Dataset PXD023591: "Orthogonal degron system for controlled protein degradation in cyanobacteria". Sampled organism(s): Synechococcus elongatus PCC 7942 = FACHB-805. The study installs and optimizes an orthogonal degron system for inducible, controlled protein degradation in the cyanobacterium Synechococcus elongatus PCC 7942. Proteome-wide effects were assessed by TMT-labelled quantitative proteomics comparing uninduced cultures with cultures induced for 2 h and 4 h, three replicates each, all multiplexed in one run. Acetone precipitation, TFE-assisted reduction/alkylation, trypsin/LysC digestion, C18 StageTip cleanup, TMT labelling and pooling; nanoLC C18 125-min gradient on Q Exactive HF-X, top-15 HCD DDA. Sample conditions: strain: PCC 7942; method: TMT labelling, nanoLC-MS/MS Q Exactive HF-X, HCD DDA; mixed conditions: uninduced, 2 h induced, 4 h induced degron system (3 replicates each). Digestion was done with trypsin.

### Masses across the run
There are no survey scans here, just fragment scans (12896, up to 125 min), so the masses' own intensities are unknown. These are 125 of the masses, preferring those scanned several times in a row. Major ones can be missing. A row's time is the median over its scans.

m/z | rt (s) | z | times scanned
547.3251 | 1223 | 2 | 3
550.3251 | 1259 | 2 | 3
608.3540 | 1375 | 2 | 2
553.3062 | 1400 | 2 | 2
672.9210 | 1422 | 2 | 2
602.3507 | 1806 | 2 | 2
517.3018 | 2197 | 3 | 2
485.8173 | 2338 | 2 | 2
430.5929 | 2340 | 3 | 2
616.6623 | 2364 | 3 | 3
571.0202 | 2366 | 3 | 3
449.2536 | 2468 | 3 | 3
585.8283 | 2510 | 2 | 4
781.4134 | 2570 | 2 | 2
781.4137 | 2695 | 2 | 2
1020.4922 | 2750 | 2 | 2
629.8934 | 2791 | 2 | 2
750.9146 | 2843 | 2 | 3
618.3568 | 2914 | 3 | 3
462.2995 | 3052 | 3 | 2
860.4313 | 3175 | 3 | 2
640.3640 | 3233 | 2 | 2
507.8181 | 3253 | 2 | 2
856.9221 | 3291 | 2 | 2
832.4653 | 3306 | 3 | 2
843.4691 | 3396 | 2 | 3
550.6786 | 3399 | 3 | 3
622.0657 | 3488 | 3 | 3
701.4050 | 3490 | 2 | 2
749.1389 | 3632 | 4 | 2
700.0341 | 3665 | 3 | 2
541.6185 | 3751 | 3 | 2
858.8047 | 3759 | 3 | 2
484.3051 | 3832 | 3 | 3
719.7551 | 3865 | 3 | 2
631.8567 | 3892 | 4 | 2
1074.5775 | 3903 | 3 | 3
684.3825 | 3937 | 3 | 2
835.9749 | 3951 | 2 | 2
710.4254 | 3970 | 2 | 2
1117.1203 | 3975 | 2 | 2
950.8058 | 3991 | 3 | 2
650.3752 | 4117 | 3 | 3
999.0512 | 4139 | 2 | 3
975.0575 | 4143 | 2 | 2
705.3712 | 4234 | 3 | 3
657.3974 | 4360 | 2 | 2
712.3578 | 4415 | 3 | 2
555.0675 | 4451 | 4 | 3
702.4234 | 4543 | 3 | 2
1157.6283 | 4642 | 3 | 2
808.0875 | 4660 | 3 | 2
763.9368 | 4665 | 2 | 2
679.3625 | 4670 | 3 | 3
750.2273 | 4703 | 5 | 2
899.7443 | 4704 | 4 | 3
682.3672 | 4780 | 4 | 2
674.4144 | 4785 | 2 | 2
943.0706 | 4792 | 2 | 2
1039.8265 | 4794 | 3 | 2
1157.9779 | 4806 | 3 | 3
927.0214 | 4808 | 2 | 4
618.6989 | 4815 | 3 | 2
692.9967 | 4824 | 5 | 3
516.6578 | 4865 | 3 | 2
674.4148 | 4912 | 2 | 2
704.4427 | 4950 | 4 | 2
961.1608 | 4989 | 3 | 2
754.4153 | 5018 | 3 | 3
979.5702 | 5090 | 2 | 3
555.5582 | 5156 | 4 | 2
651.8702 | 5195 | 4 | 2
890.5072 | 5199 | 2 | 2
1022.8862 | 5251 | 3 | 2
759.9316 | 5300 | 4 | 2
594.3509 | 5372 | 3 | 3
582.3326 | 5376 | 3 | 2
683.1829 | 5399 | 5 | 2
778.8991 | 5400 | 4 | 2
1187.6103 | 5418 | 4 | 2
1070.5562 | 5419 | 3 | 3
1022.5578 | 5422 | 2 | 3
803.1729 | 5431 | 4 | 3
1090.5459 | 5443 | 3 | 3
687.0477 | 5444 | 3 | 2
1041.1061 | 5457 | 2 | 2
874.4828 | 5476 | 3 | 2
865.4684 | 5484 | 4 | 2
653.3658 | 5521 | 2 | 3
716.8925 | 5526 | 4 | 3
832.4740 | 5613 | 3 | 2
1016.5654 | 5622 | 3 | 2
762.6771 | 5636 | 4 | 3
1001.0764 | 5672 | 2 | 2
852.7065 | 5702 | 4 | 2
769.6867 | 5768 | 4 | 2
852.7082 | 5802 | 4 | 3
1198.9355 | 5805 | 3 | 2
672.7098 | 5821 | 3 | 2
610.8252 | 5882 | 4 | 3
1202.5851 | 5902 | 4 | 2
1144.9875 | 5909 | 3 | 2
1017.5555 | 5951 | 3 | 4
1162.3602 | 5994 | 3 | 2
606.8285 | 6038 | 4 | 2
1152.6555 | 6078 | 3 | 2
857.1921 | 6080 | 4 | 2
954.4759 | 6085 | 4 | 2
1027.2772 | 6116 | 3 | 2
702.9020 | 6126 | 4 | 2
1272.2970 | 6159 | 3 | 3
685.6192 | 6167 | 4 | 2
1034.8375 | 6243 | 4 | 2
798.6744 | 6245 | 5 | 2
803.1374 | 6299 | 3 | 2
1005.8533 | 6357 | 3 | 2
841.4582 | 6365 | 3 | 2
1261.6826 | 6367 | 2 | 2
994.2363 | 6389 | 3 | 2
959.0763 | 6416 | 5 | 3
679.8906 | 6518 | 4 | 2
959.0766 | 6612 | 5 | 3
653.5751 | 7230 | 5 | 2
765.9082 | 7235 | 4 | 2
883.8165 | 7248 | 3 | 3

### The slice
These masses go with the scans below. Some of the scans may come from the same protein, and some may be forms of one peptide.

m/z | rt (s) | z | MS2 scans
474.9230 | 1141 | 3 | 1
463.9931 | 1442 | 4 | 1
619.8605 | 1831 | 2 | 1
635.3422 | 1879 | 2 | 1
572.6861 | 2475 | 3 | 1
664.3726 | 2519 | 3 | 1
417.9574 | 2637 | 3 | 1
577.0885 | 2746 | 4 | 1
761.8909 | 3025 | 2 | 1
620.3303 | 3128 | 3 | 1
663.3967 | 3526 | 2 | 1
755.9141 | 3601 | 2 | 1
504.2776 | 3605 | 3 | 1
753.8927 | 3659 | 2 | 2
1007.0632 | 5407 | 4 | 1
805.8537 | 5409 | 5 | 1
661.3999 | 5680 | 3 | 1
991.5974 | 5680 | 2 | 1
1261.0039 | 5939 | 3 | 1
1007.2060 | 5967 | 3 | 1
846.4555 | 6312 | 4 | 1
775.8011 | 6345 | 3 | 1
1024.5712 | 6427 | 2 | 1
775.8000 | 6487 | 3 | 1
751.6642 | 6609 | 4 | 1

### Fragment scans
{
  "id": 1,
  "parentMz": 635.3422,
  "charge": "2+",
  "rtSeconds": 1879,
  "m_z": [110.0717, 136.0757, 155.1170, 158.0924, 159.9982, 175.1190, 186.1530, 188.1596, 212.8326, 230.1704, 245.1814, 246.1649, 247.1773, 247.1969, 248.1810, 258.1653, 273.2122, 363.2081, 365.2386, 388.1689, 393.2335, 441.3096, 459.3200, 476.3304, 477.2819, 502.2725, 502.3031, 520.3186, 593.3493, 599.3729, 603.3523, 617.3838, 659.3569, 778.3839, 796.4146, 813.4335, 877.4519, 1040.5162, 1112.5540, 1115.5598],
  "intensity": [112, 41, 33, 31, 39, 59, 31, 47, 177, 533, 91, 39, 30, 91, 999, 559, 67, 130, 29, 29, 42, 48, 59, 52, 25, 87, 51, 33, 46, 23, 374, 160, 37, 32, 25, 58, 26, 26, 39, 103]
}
Assigned peaks:
m/z 175.1190: y1
m/z 778.3839: y7
m/z 877.4519: y8
m/z 393.2335: b1
m/z 593.3493: b3
m/z 813.4335: b5
m/z 158.0924: y1-NH3
m/z 365.2386: a1
m/z 136.0757: Y immonium
m/z 230.1704: whole tag
Peptide matches:
* [TMT6plex]-YVTYGPQGR (prob. 0.90)
Source protein: F420-0:Gamma-glutamyl ligase (Synpcc7942_2400, Q31KI9)

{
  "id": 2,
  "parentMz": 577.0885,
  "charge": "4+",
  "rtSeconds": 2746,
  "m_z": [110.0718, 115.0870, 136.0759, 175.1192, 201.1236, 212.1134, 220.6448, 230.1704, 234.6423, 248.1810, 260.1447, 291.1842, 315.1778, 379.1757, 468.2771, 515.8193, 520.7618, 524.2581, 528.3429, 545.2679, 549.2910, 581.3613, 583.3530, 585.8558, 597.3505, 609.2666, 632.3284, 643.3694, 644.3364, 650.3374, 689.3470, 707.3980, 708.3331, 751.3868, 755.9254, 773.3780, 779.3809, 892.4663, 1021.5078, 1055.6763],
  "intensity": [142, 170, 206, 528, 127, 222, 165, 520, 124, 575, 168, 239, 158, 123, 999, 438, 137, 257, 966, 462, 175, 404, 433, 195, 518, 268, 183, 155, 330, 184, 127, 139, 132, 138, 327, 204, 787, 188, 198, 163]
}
Assigned peaks:
m/z 175.1192: y1
m/z 1055.6763: y7
m/z 528.3429: y7²⁺
m/z 585.8558: y8²⁺
m/z 643.3694: y9²⁺
m/z 707.3980: y10²⁺
m/z 755.9254: y11²⁺
m/z 468.2771: b2
m/z 234.6423: b2²⁺
m/z 581.3613: b3
m/z 291.1842: b3²⁺
m/z 110.0718: H immonium
m/z 230.1704: whole tag
Peptide matches:
* [TMT6plex]-THLLTPQDDPVEVVK[TMT6plex]R (prob. 0.99)
Source protein: F420-0:Gamma-glutamyl ligase (Synpcc7942_2400, Q31KI9)
Likely interfering peptide: [TMT6plex]-SMTTELEVTEGM[Oxidation]R, 3+, precursor 576.95. Ions: y3 379.1757, b3 549.2910, y5 609.2666, b4 650.3374, y6 708.3331, b5 779.3809, b6 892.4663, b7 1021.5078

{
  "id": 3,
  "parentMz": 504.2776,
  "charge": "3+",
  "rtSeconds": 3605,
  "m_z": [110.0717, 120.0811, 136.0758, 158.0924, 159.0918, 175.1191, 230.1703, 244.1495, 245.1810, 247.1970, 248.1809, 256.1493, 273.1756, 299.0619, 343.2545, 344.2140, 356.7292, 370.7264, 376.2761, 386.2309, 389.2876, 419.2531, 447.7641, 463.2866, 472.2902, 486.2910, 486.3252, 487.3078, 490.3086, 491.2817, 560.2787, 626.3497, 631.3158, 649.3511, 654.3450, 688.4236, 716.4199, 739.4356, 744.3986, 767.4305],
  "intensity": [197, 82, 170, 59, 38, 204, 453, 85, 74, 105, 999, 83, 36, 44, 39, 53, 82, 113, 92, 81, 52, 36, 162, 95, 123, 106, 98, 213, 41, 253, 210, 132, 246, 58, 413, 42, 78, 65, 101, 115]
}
Assigned peaks:
m/z 175.1191: y1
m/z 560.2787: y5
m/z 631.3158: y6
m/z 744.3986: y7
m/z 344.2140: b2
m/z 491.2817: b3
m/z 654.3450: b4
m/z 767.4305: b5
m/z 158.0924: y1-NH3
m/z 463.2866: a3
m/z 626.3497: a4
m/z 739.4356: a5
m/z 120.0811: F immonium
m/z 136.0758: Y immonium
m/z 230.1703: whole tag
Peptide matches:
* [TMT6plex]-GGFYILAGEQAR (prob. 0.99)
Source protein: F420-0:Gamma-glutamyl ligase (Synpcc7942_2400, Q31KI9)

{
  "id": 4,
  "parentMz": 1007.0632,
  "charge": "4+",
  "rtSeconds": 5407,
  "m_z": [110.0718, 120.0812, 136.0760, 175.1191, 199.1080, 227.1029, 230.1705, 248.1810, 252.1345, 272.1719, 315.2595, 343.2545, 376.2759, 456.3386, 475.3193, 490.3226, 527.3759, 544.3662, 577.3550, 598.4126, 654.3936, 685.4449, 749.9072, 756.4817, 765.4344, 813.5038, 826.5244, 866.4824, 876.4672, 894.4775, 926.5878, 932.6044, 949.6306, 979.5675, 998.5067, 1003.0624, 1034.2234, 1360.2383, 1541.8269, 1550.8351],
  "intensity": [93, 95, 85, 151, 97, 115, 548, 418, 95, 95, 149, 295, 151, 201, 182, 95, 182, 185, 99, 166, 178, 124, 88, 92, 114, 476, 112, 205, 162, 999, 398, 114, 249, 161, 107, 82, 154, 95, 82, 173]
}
Assigned peaks:
m/z 175.1191: y1
m/z 272.1719: y2
m/z 949.6306: y8
m/z 475.3193: y8²⁺
m/z 654.3936: y11²⁺
m/z 343.2545: b1
m/z 456.3386: b2
m/z 527.3759: b3
m/z 598.4126: b4
m/z 685.4449: b5
m/z 756.4817: b6
m/z 813.5038: b7
m/z 926.5878: b8
m/z 932.6044: y8-NH3
m/z 1541.8269: y29-NH3²⁺
m/z 315.2595: a1
m/z 199.1080: int. PT
m/z 230.1705: whole tag
Peptide matches:
* [TMT6plex]-ILAASAGLPTAVLESALRDNPAGNADEQTPIVLVRPR (prob. 0.90)
Source protein: F420-0:Gamma-glutamyl ligase (Synpcc7942_2400, Q31KI9)

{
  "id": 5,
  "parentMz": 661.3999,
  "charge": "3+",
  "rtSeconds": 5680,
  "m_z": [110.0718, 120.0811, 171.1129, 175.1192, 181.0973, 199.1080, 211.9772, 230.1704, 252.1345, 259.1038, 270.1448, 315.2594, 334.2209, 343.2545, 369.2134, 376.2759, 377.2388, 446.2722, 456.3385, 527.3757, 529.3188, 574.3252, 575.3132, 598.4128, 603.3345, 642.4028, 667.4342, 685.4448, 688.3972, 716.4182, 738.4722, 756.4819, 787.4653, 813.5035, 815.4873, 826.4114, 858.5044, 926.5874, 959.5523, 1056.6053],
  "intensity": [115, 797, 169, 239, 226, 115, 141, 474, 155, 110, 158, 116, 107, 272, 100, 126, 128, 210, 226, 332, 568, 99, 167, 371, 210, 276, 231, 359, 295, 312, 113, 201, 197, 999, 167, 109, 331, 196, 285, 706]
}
Against scan 4, the neutral mass is about 2043.05 Da lighter. Recurring here: scan 4's b2, b3, b4, b5, b6, b7, b8 and y1.
Assigned peaks:
m/z 175.1192: y1
m/z 446.2722: y4
m/z 575.3132: y5
m/z 688.3972: y6
m/z 787.4653: y7
m/z 858.5044: y8
m/z 959.5523: y9
m/z 1056.6053: y10
m/z 343.2545: b1
m/z 456.3385: b2
m/z 527.3757: b3
m/z 598.4128: b4
m/z 685.4448: b5
m/z 756.4819: b6
m/z 813.5035: b7
m/z 926.5874: b8
m/z 667.4342: b5-H2O
m/z 738.4722: b6-H2O
m/z 315.2594: a1
m/z 171.1129: int. GL
m/z 181.0973: int. PT-H2O
m/z 199.1080: int. PT
m/z 252.1345: int. PTA-H2O
m/z 270.1448: int. PTA
m/z 369.2134: int. GLPT
m/z 230.1704: whole tag
Peptide matches:
* [TMT6plex]-ILAASAGLPTAVLESALR (prob. 0.99)
Source protein: F420-0:Gamma-glutamyl ligase (Synpcc7942_2400, Q31KI9)

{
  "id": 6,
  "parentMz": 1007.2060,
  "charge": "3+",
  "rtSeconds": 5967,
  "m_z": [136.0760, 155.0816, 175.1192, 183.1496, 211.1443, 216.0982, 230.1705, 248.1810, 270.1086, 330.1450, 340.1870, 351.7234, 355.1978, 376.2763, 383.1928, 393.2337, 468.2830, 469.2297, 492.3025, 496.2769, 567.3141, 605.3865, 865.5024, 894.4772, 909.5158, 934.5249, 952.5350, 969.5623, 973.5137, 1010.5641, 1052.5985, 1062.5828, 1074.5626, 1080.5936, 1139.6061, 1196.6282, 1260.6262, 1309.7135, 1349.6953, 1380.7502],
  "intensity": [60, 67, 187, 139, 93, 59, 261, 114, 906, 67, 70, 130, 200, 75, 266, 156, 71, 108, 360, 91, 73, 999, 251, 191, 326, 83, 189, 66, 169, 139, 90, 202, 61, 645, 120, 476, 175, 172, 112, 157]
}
Assigned peaks:
m/z 175.1192: y1
m/z 973.5137: y8
m/z 1074.5626: y9
m/z 1260.6262: y11
m/z 393.2337: b1
m/z 492.3025: b2
m/z 605.3865: b3
m/z 865.5024: b5
m/z 952.5350: b6
m/z 1080.5936: b7
m/z 1349.6953: b10
m/z 909.5158: y8-CH4SO
m/z 1010.5641: y9-CH4SO
m/z 1139.6061: y10-CH4SO
m/z 1196.6282: y11-CH4SO
m/z 1309.7135: y12-CH4SO
m/z 1380.7502: y13-CH4SO
m/z 934.5249: b6-H2O
m/z 1062.5828: b7-H2O
m/z 1052.5985: a7
m/z 155.0816: int. PG
m/z 183.1496: int. LP-CO
m/z 211.1443: int. LP
m/z 216.0982: int. SQ
m/z 270.1086: int. PGD
m/z 383.1928: int. PGDL
m/z 496.2769: int. PGDLL
m/z 567.3141: int. PGDLLA
m/z 136.0760: Y immonium
m/z 230.1705: whole tag
Peptide matches:
* [TMT6plex]-YVLPYSQPGDLLAIGETPLAIM[Oxidation]QER (prob. 0.90)
Source protein: F420-0:Gamma-glutamyl ligase (Synpcc7942_2400, Q31KI9)

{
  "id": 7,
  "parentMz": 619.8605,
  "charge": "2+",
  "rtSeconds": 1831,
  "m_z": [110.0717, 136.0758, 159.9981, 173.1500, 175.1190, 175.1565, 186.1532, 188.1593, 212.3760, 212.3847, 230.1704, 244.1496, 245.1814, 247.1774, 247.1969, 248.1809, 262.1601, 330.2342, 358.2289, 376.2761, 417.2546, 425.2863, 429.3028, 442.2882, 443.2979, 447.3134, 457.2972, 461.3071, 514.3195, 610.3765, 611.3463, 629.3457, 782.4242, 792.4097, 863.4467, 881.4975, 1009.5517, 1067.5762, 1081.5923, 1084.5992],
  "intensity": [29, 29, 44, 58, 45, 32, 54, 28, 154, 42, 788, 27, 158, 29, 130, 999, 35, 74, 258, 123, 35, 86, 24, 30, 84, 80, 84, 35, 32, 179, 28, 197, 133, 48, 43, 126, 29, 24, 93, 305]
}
Assigned peaks:
m/z 376.2761: y1
m/z 447.3134: y2
m/z 610.3765: y3
m/z 782.4242: y5
m/z 881.4975: y6
m/z 358.2289: b1
m/z 457.2972: b2
m/z 514.3195: b3
m/z 629.3457: b4
m/z 792.4097: b5
m/z 863.4467: b6
m/z 330.2342: a1
m/z 429.3028: a2
m/z 611.3463: precursor-NH3²⁺
m/z 136.0758: Y immonium
m/z 230.1704: whole tag
Peptide matches:
* [TMT6plex]-QVGDYAK[TMT6plex] (prob. 0.99)
Source protein: NAD(P)H-quinone oxidoreductase subunit I (ndhI, Q31NJ5)

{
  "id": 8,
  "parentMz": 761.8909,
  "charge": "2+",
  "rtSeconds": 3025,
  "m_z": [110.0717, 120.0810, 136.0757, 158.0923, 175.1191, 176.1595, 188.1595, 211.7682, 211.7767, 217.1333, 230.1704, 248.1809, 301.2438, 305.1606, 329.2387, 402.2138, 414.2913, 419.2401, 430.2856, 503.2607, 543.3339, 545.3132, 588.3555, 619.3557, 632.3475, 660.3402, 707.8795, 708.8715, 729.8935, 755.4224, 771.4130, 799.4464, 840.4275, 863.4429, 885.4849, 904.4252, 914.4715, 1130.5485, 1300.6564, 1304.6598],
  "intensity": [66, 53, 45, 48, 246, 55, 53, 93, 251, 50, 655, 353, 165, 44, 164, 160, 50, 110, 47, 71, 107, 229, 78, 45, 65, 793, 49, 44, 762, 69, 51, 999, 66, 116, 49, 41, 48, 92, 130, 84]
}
Assigned peaks:
m/z 175.1191: y1
m/z 419.2401: y3
m/z 619.3557: y5
m/z 863.4429: y7
m/z 329.2387: b1
m/z 430.2856: b2
m/z 545.3132: b3
m/z 660.3402: b4
m/z 904.4252: b6
m/z 158.0923: y1-NH3
m/z 305.1606: y2-NH3
m/z 402.2138: y3-NH3
m/z 503.2607: y4-NH3
m/z 799.4464: y7-CH4SO
m/z 914.4715: y8-CH4SO
m/z 1130.5485: y10-CH4SO
m/z 840.4275: b6-CH4SO
m/z 301.2438: a1
m/z 632.3475: a4
m/z 729.8935: precursor-CH4SO²⁺
m/z 120.0810: F immonium
m/z 230.1704: whole tag
Peptide matches:
* [TMT6plex]-VTDDPM[Oxidation]VTPFR (prob. 0.99)
Source protein: NAD(P)H-quinone oxidoreductase subunit I (ndhI, Q31NJ5)

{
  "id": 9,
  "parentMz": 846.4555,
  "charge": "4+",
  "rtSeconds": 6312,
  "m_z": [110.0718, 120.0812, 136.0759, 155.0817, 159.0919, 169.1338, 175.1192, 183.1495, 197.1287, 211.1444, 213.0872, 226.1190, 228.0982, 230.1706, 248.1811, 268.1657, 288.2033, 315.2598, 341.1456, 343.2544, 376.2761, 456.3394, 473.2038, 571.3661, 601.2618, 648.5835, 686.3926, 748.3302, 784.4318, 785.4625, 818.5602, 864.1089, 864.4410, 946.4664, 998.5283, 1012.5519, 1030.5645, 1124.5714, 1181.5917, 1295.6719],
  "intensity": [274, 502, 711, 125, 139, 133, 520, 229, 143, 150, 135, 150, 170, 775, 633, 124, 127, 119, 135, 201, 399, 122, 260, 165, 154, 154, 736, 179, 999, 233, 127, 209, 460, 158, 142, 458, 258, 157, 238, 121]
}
Assigned peaks:
m/z 175.1192: y1
m/z 784.4318: y7
m/z 1124.5714: y10
m/z 1181.5917: y11
m/z 343.2544: b1
m/z 456.3394: b2
m/z 571.3661: b3
m/z 686.3926: b4
m/z 785.4625: b5
m/z 1030.5645: b8
m/z 1012.5519: b8-H2O
m/z 315.2598: a1
m/z 155.0817: int. GP
m/z 183.1495: int. LP-CO
m/z 211.1444: int. LP
m/z 213.0872: int. DP
m/z 226.1190: int. PQ
m/z 268.1657: int. LGP
m/z 341.1456: int. PQD
m/z 473.2038: int. PPYD
m/z 601.2618: int. PPYDQ
m/z 748.3302: int. PPYDQF
m/z 120.0812: F immonium
m/z 136.0759: Y immonium
m/z 230.1706: whole tag
Peptide matches:
* [TMT6plex]-LIDDVTGSLPPYDQFVVLGPQDPQAVVDR (prob. 0.90)
Source protein: F420-0:Gamma-glutamyl ligase (Synpcc7942_2400, Q31KI9)

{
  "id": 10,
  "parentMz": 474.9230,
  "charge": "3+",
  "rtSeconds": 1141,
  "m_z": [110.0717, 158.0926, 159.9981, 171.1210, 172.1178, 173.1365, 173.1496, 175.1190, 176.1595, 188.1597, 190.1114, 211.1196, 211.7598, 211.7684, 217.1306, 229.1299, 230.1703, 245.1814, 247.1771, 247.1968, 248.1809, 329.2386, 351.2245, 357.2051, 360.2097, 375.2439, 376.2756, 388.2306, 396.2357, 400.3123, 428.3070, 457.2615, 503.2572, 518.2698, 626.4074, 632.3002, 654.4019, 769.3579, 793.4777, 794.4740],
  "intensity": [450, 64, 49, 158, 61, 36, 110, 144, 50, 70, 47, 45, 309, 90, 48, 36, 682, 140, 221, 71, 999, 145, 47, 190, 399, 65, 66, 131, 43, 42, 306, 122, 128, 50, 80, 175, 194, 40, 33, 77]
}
Assigned peaks:
m/z 175.1190: y1
m/z 388.2306: y4
m/z 503.2572: y5
m/z 632.3002: y6
m/z 769.3579: y7
m/z 329.2386: b1
m/z 428.3070: b2
m/z 654.4019: b4
m/z 396.2357: b5²⁺
m/z 518.2698: b7²⁺
m/z 158.0926: y1-NH3
m/z 229.1299: y2-NH3
m/z 400.3123: a2
m/z 626.4074: a4
m/z 110.0717: H immonium
m/z 230.1703: whole tag
Peptide matches:
* [TMT6plex]-VVPEHEDAAAR (prob. 0.99)
Source protein: F420-0:Gamma-glutamyl ligase (Synpcc7942_2400, Q31KI9)

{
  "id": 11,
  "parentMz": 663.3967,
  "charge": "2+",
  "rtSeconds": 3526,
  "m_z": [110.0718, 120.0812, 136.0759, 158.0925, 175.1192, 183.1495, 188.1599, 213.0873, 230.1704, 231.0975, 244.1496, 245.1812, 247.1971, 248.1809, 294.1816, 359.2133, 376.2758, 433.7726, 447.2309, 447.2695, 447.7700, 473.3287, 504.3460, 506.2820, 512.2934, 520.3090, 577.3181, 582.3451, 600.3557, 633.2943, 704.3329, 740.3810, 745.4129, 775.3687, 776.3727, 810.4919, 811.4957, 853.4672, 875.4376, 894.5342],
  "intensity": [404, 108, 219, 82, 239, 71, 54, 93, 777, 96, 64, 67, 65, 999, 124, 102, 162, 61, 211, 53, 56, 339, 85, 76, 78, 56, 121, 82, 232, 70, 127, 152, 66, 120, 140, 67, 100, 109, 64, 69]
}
Assigned peaks:
m/z 376.2758: y1
m/z 473.3287: y2
m/z 359.2133: b1
m/z 506.2820: b2
m/z 577.3181: b3
m/z 740.3810: b4
m/z 853.4672: b5
m/z 120.0812: F immonium
m/z 136.0759: Y immonium
m/z 230.1704: whole tag
Peptide matches:
* [TMT6plex]-EFAYLPK[TMT6plex] (prob. 0.99)
Source protein: NAD(P)H-quinone oxidoreductase subunit I (ndhI, Q31NJ5)

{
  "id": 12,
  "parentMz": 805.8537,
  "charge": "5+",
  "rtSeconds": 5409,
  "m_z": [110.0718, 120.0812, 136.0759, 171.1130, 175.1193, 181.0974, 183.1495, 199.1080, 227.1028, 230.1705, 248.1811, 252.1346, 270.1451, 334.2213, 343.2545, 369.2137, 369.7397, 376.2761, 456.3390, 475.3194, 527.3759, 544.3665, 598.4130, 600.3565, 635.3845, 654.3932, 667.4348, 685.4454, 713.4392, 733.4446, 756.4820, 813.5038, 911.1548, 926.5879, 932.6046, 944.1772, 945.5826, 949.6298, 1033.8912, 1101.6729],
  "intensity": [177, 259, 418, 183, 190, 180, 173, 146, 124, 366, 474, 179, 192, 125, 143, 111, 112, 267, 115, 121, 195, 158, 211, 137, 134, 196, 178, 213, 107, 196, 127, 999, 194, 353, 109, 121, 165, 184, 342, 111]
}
The same neutral mass as scan 4, in a different charge state and at about the same time. Shared peaks include scan 4's b5, b6, b7, b8, y1, y8, y8²⁺ and y11²⁺.
Assigned peaks:
m/z 175.1193: y1
m/z 949.6298: y8
m/z 475.3194: y8²⁺
m/z 654.3932: y11²⁺
m/z 911.1548: y25³⁺
m/z 944.1772: y26³⁺
m/z 1033.8912: y29³⁺
m/z 343.2545: b1
m/z 456.3390: b2
m/z 527.3759: b3
m/z 598.4130: b4
m/z 685.4454: b5
m/z 756.4820: b6
m/z 813.5038: b7
m/z 926.5879: b8
m/z 932.6046: y8-NH3
m/z 667.4348: b5-H2O
m/z 171.1130: int. GL
m/z 181.0974: int. PT-H2O
m/z 199.1080: int. PT
m/z 252.1346: int. PTA-H2O
m/z 270.1451: int. PTA
m/z 369.2137: int. GLPT
m/z 230.1705: whole tag
Peptide matches:
* [TMT6plex]-ILAASAGLPTAVLESALRDNPAGNADEQTPIVLVRPR (prob. 0.90)
Source protein: F420-0:Gamma-glutamyl ligase (Synpcc7942_2400, Q31KI9)

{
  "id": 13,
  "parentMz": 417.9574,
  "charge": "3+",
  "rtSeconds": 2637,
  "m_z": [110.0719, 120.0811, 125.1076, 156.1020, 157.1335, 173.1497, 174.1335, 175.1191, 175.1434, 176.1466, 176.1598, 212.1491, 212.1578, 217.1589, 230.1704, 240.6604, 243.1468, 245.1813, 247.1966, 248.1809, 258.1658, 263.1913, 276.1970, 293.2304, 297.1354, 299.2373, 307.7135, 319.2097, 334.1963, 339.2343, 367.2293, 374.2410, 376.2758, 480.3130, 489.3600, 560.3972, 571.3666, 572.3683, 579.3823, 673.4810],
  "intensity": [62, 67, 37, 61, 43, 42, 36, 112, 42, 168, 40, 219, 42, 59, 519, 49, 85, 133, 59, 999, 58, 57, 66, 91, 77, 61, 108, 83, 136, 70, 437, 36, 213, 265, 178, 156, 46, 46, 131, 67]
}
Assigned peaks:
m/z 376.2758: y1
m/z 489.3600: y2
m/z 245.1813: y2²⁺
m/z 560.3972: y3
m/z 673.4810: y4
m/z 367.2293: b1
m/z 480.3130: b2
m/z 240.6604: b2²⁺
m/z 579.3823: b3
m/z 339.2343: a1
m/z 110.0719: H immonium
m/z 230.1704: whole tag
Peptide matches:
* [TMT6plex]-HIVLALK[TMT6plex] (prob. 0.99)
Source protein: F420-0:Gamma-glutamyl ligase (Synpcc7942_2400, Q31KI9)

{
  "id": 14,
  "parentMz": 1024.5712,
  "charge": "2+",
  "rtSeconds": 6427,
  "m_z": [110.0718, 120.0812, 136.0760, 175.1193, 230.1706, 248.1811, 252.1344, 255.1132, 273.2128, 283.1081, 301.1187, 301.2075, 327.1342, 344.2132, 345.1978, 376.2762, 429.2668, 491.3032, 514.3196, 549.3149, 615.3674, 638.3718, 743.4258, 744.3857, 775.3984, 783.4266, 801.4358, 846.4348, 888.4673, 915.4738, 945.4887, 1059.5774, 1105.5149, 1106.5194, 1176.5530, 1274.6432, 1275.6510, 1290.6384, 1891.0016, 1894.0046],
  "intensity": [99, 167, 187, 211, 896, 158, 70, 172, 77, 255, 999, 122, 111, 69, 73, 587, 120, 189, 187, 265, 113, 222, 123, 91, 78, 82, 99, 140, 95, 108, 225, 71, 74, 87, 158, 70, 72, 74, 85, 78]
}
Assigned peaks:
m/z 175.1193: y1
m/z 549.3149: y4
m/z 301.2075: b1
m/z 429.2668: b2
m/z 775.3984: b5
m/z 846.4348: b6
m/z 801.4358: y15-H2O²⁺
m/z 273.2128: a1
m/z 120.0812: F immonium
m/z 230.1706: whole tag
Peptide matches:
* [TMT6plex]-AQMSQAIAAGILDFLNR (prob. 0.90)
Source protein: Cell wall hydrolase/autolysin (Synpcc7942_2134, Q31LA5)

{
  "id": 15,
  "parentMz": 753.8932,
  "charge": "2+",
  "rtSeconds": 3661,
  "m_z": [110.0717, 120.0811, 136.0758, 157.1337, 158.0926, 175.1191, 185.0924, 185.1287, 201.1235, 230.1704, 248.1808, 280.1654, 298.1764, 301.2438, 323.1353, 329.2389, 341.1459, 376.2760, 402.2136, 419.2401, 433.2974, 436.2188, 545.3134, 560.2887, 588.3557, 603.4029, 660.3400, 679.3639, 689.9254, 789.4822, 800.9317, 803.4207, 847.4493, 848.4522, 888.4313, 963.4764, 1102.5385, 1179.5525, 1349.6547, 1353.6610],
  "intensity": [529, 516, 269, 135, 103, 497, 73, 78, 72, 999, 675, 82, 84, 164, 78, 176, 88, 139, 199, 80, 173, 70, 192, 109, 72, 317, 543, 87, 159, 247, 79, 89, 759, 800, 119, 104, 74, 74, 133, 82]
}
Against scan 8, this peptide measures about 16.00 Da lighter. Shared peaks include scan 8's b1, b3, b4, y1 and y3. Moved by the same mass: that scan's b6 to 888.4313, y7 to 847.4493.
Assigned peaks:
m/z 175.1191: y1
m/z 419.2401: y3
m/z 847.4493: y7
m/z 329.2389: b1
m/z 545.3134: b3
m/z 660.3400: b4
m/z 888.4313: b6
m/z 158.0926: y1-NH3
m/z 402.2136: y3-NH3
m/z 301.2438: a1
m/z 280.1654: int. VTP-H2O
m/z 298.1764: int. VTP
m/z 120.0811: F immonium
m/z 230.1704: whole tag
m/z 848.4522: y7 isotope
Peptide matches:
* [TMT6plex]-VTDDPMVTPFR (prob. 0.99)
Source protein: NAD(P)H-quinone oxidoreductase subunit I (ndhI, Q31NJ5)

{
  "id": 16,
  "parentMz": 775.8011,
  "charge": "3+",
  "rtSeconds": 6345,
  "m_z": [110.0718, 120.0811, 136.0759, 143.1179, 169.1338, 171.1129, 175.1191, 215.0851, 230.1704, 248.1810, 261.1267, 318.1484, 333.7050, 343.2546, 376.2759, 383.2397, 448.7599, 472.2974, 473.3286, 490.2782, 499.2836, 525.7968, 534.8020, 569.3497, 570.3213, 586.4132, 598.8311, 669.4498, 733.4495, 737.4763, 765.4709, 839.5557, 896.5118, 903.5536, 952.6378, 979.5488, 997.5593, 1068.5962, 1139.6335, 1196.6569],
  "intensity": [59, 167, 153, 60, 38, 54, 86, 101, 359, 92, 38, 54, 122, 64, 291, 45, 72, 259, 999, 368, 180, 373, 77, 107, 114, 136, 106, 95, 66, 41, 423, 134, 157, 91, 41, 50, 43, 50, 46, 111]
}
Assigned peaks:
m/z 376.2759: y1
m/z 473.3286: y2
m/z 586.4132: y3
m/z 733.4495: y4
m/z 903.5536: y6
m/z 343.2546: b1
m/z 472.2974: b2
m/z 569.3497: b3
m/z 765.4709: b5
m/z 896.5118: b6
m/z 997.5593: b7
m/z 1068.5962: b8
m/z 1139.6335: b9
m/z 1196.6569: b10
m/z 669.4498: y4-CH4SO
m/z 839.5557: y6-CH4SO
m/z 952.6378: y7-CH4SO
m/z 979.5488: b7-H2O
m/z 737.4763: a5
m/z 143.1179: int. GL-CO
m/z 171.1129: int. GL
m/z 261.1267: int. LM[Oxidation]
m/z 318.1484: int. GLM[Oxidation]
m/z 230.1704: whole tag
Peptide matches:
* [TMT6plex]-LEPPVMTAAGLLGLM[Oxidation]LPK[TMT6plex] (prob. 0.90)
Source protein: Cell wall hydrolase/autolysin (Synpcc7942_2134, Q31LA5)

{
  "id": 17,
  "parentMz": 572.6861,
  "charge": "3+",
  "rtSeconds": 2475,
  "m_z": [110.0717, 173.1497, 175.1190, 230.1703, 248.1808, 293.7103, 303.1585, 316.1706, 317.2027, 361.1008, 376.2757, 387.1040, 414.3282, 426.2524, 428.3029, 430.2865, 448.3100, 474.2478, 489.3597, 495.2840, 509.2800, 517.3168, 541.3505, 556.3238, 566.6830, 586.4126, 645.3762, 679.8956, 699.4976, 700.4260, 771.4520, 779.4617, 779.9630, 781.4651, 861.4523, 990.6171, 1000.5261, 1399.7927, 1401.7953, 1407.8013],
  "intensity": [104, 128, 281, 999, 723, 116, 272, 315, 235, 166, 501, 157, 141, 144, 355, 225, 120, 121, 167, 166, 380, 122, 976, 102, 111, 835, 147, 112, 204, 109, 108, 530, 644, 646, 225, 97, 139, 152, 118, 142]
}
Assigned peaks:
m/z 376.2757: y1
m/z 489.3597: y2
m/z 586.4126: y3
m/z 293.7103: y3²⁺
m/z 699.4976: y4
m/z 428.3029: y5²⁺
m/z 700.4260: y10²⁺
m/z 317.2027: b1
m/z 430.2865: b2
m/z 517.3168: b3
m/z 645.3762: b4
m/z 861.4523: b6
m/z 509.2800: b7²⁺
m/z 1000.5261: b7-NH3
m/z 566.6830: precursor-H2O³⁺
m/z 230.1703: whole tag
Peptide matches:
* [TMT6plex]-SLSQTDRLPIK[TMT6plex] (prob. 0.99)
Source protein: F420-0:Gamma-glutamyl ligase (Synpcc7942_2400, Q31KI9)

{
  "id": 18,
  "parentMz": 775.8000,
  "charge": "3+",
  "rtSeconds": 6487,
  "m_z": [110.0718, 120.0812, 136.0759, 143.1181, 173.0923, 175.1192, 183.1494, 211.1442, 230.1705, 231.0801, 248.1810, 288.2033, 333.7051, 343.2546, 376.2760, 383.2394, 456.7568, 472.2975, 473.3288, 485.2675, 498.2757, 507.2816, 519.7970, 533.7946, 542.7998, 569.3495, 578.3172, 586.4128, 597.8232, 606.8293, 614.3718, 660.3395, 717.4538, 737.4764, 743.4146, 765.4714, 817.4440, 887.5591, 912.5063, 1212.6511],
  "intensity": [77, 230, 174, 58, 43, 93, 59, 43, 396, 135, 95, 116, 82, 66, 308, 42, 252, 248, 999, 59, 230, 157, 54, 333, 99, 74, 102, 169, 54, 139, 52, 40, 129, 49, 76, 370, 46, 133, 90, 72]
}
Same precursor as scan 16, but 2 min later. A modification may sit on another residue here, which would move the fragments between the two sites. Recurring here: scan 16's b1, b2, b3, b5, y1, y2 and y3.
Assigned peaks:
m/z 376.2760: y1
m/z 473.3288: y2
m/z 586.4128: y3
m/z 717.4538: y4
m/z 887.5591: y6
m/z 343.2546: b1
m/z 472.2975: b2
m/z 569.3495: b3
m/z 765.4714: b5
m/z 912.5063: b6
m/z 1212.6511: b10
m/z 737.4764: a5
m/z 173.0923: int. TA
m/z 183.1494: int. LP-CO
m/z 211.1442: int. LP
m/z 230.1705: whole tag
Peptide matches:
* [TMT6plex]-LEPPVM[Oxidation]TAAGLLGLMLPK[TMT6plex] (prob. 0.99)
Source protein: Cell wall hydrolase/autolysin (Synpcc7942_2134, Q31LA5)

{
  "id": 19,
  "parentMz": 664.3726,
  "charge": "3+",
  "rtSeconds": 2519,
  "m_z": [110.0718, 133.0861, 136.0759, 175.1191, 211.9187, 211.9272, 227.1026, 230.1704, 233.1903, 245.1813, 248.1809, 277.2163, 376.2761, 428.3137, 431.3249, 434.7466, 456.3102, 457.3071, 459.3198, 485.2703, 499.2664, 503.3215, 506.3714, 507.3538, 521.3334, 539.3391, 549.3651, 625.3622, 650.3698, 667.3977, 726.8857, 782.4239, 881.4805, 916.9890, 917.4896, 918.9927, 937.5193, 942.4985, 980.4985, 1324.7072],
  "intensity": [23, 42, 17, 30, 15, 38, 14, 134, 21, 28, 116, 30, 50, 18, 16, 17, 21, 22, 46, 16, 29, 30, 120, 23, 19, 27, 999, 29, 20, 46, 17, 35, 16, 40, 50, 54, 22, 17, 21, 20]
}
Assigned peaks:
m/z 376.2761: y1
m/z 539.3391: y2
m/z 667.3977: y3
m/z 782.4239: y4
m/z 434.7466: b6²⁺
m/z 499.2664: b7²⁺
m/z 1324.7072: b10
m/z 726.8857: b11²⁺
m/z 650.3698: y3-NH3
m/z 625.3622: b4-NH3
m/z 980.4985: b7-NH3
m/z 136.0759: Y immonium
m/z 230.1704: whole tag
Peptide matches:
* [TMT6plex]-AGQRPEELVDQYK[TMT6plex] (prob. 0.90)
Source protein: NAD(P)H-quinone oxidoreductase subunit I (ndhI, Q31NJ5)

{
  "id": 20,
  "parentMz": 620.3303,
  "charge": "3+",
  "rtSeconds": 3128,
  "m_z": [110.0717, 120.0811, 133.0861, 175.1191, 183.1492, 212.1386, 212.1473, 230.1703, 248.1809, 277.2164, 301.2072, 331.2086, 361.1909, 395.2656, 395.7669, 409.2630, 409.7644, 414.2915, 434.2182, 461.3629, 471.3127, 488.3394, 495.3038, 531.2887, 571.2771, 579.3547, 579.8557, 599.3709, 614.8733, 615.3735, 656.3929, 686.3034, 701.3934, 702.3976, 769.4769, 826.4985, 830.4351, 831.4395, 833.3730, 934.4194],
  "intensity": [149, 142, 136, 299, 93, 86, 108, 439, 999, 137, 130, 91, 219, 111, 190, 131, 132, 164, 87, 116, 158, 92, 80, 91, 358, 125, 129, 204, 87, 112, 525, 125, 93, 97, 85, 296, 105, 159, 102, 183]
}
Assigned peaks:
m/z 175.1191: y1
m/z 434.2182: y3
m/z 571.2771: y4
m/z 686.3034: y5
m/z 833.3730: y6
m/z 934.4194: y7
m/z 301.2072: b1
m/z 414.2915: b2
m/z 471.3127: b3
m/z 599.3709: b4
m/z 656.3929: b5
m/z 769.4769: b6
m/z 826.4985: b7
m/z 110.0717: H immonium
m/z 120.0811: F immonium
m/z 230.1703: whole tag
Peptide matches:
* [TMT6plex]-AIGQGLGVTFDHMQR (prob. 0.99)
Source protein: NAD(P)H-quinone oxidoreductase subunit I (ndhI, Q31NJ5)

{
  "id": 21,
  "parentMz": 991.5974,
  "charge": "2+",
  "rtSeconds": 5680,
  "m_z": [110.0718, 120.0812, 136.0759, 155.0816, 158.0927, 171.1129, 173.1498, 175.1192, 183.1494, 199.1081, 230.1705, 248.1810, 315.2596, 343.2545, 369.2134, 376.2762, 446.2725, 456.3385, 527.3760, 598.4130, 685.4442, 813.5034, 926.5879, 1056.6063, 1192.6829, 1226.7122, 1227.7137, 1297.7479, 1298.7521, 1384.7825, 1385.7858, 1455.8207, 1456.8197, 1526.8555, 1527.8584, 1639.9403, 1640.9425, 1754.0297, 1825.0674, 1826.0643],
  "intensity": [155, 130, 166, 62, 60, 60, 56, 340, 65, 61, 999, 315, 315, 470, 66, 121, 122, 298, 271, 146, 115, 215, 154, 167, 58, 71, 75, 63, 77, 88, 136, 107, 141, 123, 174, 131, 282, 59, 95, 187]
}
The same neutral mass as scan 5, in a different charge state and at about the same time. Recurring here: scan 5's b3, b4, b5, b7, b8, y1, y4 and y10.
Assigned peaks:
m/z 175.1192: y1
m/z 446.2725: y4
m/z 1056.6063: y10
m/z 1226.7122: y12
m/z 1297.7479: y13
m/z 1384.7825: y14
m/z 1455.8207: y15
m/z 1526.8555: y16
m/z 1639.9403: y17
m/z 343.2545: b1
m/z 456.3385: b2
m/z 527.3760: b3
m/z 598.4130: b4
m/z 685.4442: b5
m/z 813.5034: b7
m/z 926.5879: b8
m/z 158.0927: y1-NH3
m/z 315.2596: a1
m/z 171.1129: int. GL
m/z 199.1081: int. PT
m/z 369.2134: int. GLPT
m/z 230.1705: whole tag
m/z 1227.7137: y12 isotope
m/z 1298.7521: y13 isotope
m/z 1385.7858: y14 isotope
m/z 1456.8197: y15 isotope
m/z 1527.8584: y16 isotope
Peptide matches:
* [TMT6plex]-ILAASAGLPTAVLESALR (prob. 0.99)
Source protein: F420-0:Gamma-glutamyl ligase (Synpcc7942_2400, Q31KI9)

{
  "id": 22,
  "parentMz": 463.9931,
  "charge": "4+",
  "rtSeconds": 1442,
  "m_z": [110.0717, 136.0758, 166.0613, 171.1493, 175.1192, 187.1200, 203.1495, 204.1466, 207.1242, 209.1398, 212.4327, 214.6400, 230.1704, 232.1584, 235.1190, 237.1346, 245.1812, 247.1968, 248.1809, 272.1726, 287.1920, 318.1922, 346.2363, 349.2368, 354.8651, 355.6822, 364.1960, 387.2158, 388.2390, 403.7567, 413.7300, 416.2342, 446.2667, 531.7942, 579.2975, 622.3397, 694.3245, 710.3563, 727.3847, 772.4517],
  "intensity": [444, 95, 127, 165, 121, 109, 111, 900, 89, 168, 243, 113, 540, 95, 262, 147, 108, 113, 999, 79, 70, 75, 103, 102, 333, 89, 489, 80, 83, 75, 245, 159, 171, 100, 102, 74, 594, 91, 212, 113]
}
Assigned peaks:
m/z 175.1192: y1
m/z 272.1726: y2
m/z 214.6400: y3²⁺
m/z 727.3847: y6
m/z 364.1960: y6²⁺
m/z 413.7300: y7²⁺
m/z 531.7942: y9²⁺
m/z 354.8651: y9³⁺
m/z 387.2158: y10³⁺
m/z 287.1920: b1
m/z 416.2342: b2
m/z 579.2975: b3
m/z 694.3245: b4
m/z 710.3563: y6-NH3
m/z 355.6822: y6-NH3²⁺
m/z 388.2390: a2
m/z 207.1242: int. PH-CO
m/z 209.1398: int. HV-CO
m/z 235.1190: int. PH
m/z 237.1346: int. HV
m/z 110.0717: H immonium
m/z 136.0758: Y immonium
m/z 230.1704: whole tag
Peptide matches:
* [TMT6plex]-GEYDPHVVPSDRPR (prob. 0.99)
Source protein: NAD(P)H-quinone oxidoreductase subunit I (ndhI, Q31NJ5)

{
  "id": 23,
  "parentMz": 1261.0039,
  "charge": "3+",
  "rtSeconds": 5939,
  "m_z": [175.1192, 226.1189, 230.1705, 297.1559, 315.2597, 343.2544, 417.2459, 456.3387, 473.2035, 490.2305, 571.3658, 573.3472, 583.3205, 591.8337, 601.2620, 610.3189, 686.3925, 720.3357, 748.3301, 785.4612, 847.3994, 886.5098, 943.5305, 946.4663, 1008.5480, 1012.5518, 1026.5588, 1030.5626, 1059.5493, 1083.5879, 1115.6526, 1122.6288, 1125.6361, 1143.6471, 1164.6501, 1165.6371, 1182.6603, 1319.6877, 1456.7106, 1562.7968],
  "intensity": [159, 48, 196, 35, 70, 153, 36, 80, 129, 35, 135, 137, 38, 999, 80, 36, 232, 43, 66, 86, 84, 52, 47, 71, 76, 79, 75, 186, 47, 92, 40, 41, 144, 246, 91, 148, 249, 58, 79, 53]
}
Compared with scan 9, the neutral mass is about 398.20 Da heavier. Shared peaks include that scan's b1, b2, b3, b4, b5, b8 and y1.
Assigned peaks:
m/z 175.1192: y1
m/z 417.2459: y3
m/z 573.3472: y4
m/z 1182.6603: y10
m/z 591.8337: y10²⁺
m/z 1083.5879: y19²⁺
m/z 1319.6877: y23²⁺
m/z 343.2544: b1
m/z 456.3387: b2
m/z 571.3658: b3
m/z 686.3925: b4
m/z 785.4612: b5
m/z 886.5098: b6
m/z 943.5305: b7
m/z 1030.5626: b8
m/z 1143.6471: b9
m/z 1164.6501: y10-H2O
m/z 1165.6371: y10-NH3
m/z 583.3205: y10-NH3²⁺
m/z 1562.7968: y14-NH3
m/z 1012.5518: b8-H2O
m/z 1125.6361: b9-H2O
m/z 315.2597: a1
m/z 1115.6526: a9
m/z 226.1189: int. PQ
m/z 297.1559: int. PQA
m/z 473.2035: int. PPYD
m/z 490.2305: int. DQFV
m/z 601.2620: int. PPYDQ
m/z 610.3189: int. PQAVVD
m/z 748.3301: int. PPYDQF
m/z 230.1705: whole tag
Peptide matches:
* [TMT6plex]-LIDDVTGSLPPYDQFVVLGPQDPQAVVDRIER (prob. 0.90)
Source protein: F420-0:Gamma-glutamyl ligase (Synpcc7942_2400, Q31KI9)

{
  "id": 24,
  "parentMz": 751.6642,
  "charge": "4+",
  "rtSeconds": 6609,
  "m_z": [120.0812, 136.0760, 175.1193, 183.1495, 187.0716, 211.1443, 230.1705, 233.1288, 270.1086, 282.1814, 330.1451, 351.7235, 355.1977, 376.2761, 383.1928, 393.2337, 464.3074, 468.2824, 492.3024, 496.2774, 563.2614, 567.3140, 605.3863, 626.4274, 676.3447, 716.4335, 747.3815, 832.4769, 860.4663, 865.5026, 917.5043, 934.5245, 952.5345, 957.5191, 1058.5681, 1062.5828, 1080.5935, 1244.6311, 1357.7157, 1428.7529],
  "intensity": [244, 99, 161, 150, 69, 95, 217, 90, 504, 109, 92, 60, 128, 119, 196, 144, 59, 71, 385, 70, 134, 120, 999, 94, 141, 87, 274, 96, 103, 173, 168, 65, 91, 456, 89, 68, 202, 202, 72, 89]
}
Against scan 6, the neutral mass is about 15.97 Da lighter. Shared peaks include scan 6's b1, b2, b3, b5, b6, b7 and y1. Moved by the same mass: that scan's y11 to 1244.6311.
Assigned peaks:
m/z 175.1193: y1
m/z 563.2614: y4
m/z 676.3447: y5
m/z 747.3815: y6
m/z 860.4663: y7
m/z 957.5191: y8
m/z 1058.5681: y9
m/z 1244.6311: y11
m/z 1357.7157: y12
m/z 1428.7529: y13
m/z 393.2337: b1
m/z 492.3024: b2
m/z 605.3863: b3
m/z 865.5026: b5
m/z 952.5345: b6
m/z 1080.5935: b7
m/z 934.5245: b6-H2O
m/z 1062.5828: b7-H2O
m/z 464.3074: a2
m/z 183.1495: int. LP-CO
m/z 187.0716: int. GE
m/z 211.1443: int. LP
m/z 270.1086: int. PGD
m/z 282.1814: int. PLA
m/z 383.1928: int. PGDL
m/z 496.2774: int. PGDLL
m/z 567.3140: int. PGDLLA
m/z 136.0760: Y immonium
m/z 230.1705: whole tag
Peptide matches:
* [TMT6plex]-YVLPYSQPGDLLAIGETPLAIMQER (prob. 0.90)
Source protein: F420-0:Gamma-glutamyl ligase (Synpcc7942_2400, Q31KI9)

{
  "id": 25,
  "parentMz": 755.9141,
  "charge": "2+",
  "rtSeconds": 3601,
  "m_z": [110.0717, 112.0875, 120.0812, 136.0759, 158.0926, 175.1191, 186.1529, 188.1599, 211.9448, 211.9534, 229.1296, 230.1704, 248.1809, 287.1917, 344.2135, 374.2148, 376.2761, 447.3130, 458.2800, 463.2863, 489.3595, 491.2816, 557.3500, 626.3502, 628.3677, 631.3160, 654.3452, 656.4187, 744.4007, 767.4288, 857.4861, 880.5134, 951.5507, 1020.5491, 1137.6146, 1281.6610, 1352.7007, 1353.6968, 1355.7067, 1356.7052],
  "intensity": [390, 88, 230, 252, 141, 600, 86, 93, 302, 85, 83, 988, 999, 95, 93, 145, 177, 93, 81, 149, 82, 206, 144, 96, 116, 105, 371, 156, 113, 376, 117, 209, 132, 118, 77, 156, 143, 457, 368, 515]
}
The same neutral mass as scan 3, at another charge and at about the same time. Recurring here: that scan's b2, b3, b4, b5, y1, y6 and y7.
Assigned peaks:
m/z 175.1191: y1
m/z 374.2148: y3
m/z 631.3160: y6
m/z 744.4007: y7
m/z 857.4861: y8
m/z 1020.5491: y9
m/z 287.1917: b1
m/z 344.2135: b2
m/z 491.2816: b3
m/z 654.3452: b4
m/z 767.4288: b5
m/z 880.5134: b6
m/z 951.5507: b7
m/z 1137.6146: b9
m/z 158.0926: y1-NH3
m/z 229.1296: y2-NH3
m/z 463.2863: a3
m/z 626.3502: a4
m/z 112.0875: R-NH3 immonium
m/z 120.0812: F immonium
m/z 136.0759: Y immonium
m/z 230.1704: whole tag
Peptide matches:
* [TMT6plex]-GGFYILAGEQAR (prob. 0.99)
Source protein: F420-0:Gamma-glutamyl ligase (Synpcc7942_2400, Q31KI9)

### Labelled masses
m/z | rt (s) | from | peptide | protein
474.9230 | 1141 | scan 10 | [TMT6plex]-VVPEHEDAAAR | F420-0:Gamma-glutamyl ligase (Q31KI9)
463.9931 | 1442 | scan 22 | [TMT6plex]-GEYDPHVVPSDRPR | ndhI
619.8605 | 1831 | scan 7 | [TMT6plex]-QVGDYAK[TMT6plex] | ndhI
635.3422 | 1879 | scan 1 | [TMT6plex]-YVTYGPQGR | F420-0:Gamma-glutamyl ligase (Q31KI9)
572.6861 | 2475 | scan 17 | [TMT6plex]-SLSQTDRLPIK[TMT6plex] | F420-0:Gamma-glutamyl ligase (Q31KI9)
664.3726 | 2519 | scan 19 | [TMT6plex]-AGQRPEELVDQYK[TMT6plex] | ndhI
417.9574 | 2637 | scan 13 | [TMT6plex]-HIVLALK[TMT6plex] | F420-0:Gamma-glutamyl ligase (Q31KI9)
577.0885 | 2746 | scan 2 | [TMT6plex]-THLLTPQDDPVEVVK[TMT6plex]R | F420-0:Gamma-glutamyl ligase (Q31KI9)
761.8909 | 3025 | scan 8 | [TMT6plex]-VTDDPM[Oxidation]VTPFR | ndhI
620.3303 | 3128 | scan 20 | [TMT6plex]-AIGQGLGVTFDHMQR | ndhI
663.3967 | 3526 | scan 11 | [TMT6plex]-EFAYLPK[TMT6plex] | ndhI
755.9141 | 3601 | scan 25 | [TMT6plex]-GGFYILAGEQAR | F420-0:Gamma-glutamyl ligase (Q31KI9)
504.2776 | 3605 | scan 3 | [TMT6plex]-GGFYILAGEQAR | F420-0:Gamma-glutamyl ligase (Q31KI9)
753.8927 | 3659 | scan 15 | [TMT6plex]-VTDDPMVTPFR | ndhI
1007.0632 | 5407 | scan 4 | [TMT6plex]-ILAASAGLPTAVLESALRDNPAGNADEQTPIVLVRPR | F420-0:Gamma-glutamyl ligase (Q31KI9)
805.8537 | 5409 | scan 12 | [TMT6plex]-ILAASAGLPTAVLESALRDNPAGNADEQTPIVLVRPR | F420-0:Gamma-glutamyl ligase (Q31KI9)
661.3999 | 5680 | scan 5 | [TMT6plex]-ILAASAGLPTAVLESALR | F420-0:Gamma-glutamyl ligase (Q31KI9)
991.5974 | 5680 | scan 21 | [TMT6plex]-ILAASAGLPTAVLESALR | F420-0:Gamma-glutamyl ligase (Q31KI9)
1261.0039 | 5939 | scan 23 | [TMT6plex]-LIDDVTGSLPPYDQFVVLGPQDPQAVVDRIER | F420-0:Gamma-glutamyl ligase (Q31KI9)
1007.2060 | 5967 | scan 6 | [TMT6plex]-YVLPYSQPGDLLAIGETPLAIM[Oxidation]QER | F420-0:Gamma-glutamyl ligase (Q31KI9)
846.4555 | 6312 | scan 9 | [TMT6plex]-LIDDVTGSLPPYDQFVVLGPQDPQAVVDR | F420-0:Gamma-glutamyl ligase (Q31KI9)
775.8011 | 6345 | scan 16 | [TMT6plex]-LEPPVMTAAGLLGLM[Oxidation]LPK[TMT6plex] | Cell wall hydrolase/autolysin (Q31LA5)
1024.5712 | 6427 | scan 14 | [TMT6plex]-AQMSQAIAAGILDFLNR | Cell wall hydrolase/autolysin (Q31LA5)
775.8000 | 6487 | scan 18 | [TMT6plex]-LEPPVM[Oxidation]TAAGLLGLMLPK[TMT6plex] | Cell wall hydrolase/autolysin (Q31LA5)
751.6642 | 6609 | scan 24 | [TMT6plex]-YVLPYSQPGDLLAIGETPLAIMQER | F420-0:Gamma-glutamyl ligase (Q31KI9)

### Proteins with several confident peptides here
- Scans 1, 2, 3, 4, 5, 6, 9, 10, 12, 13, 17, 21, 23, 24 and 25: 11 peptides of F420-0:Gamma-glutamyl ligase (Synpcc7942_2400, Q31KI9). These scans cover residues 92-102, 143-151, 157-163, 175-226, 287-330 and 349-385 of its 385 residues.
- Scans 7, 8, 11, 15, 19, 20 and 22: 6 peptides of NAD(P)H-quinone oxidoreductase subunit I (ndhI, Q31NJ5). These scans cover residues 7-13, 21-35 and 149-193 of its 202 residues.
- Scans 14, 16 and 18: 2 peptides of Cell wall hydrolase/autolysin (Synpcc7942_2134, Q31LA5). These scans cover residues 117-134 and 333-349 of its 349 residues.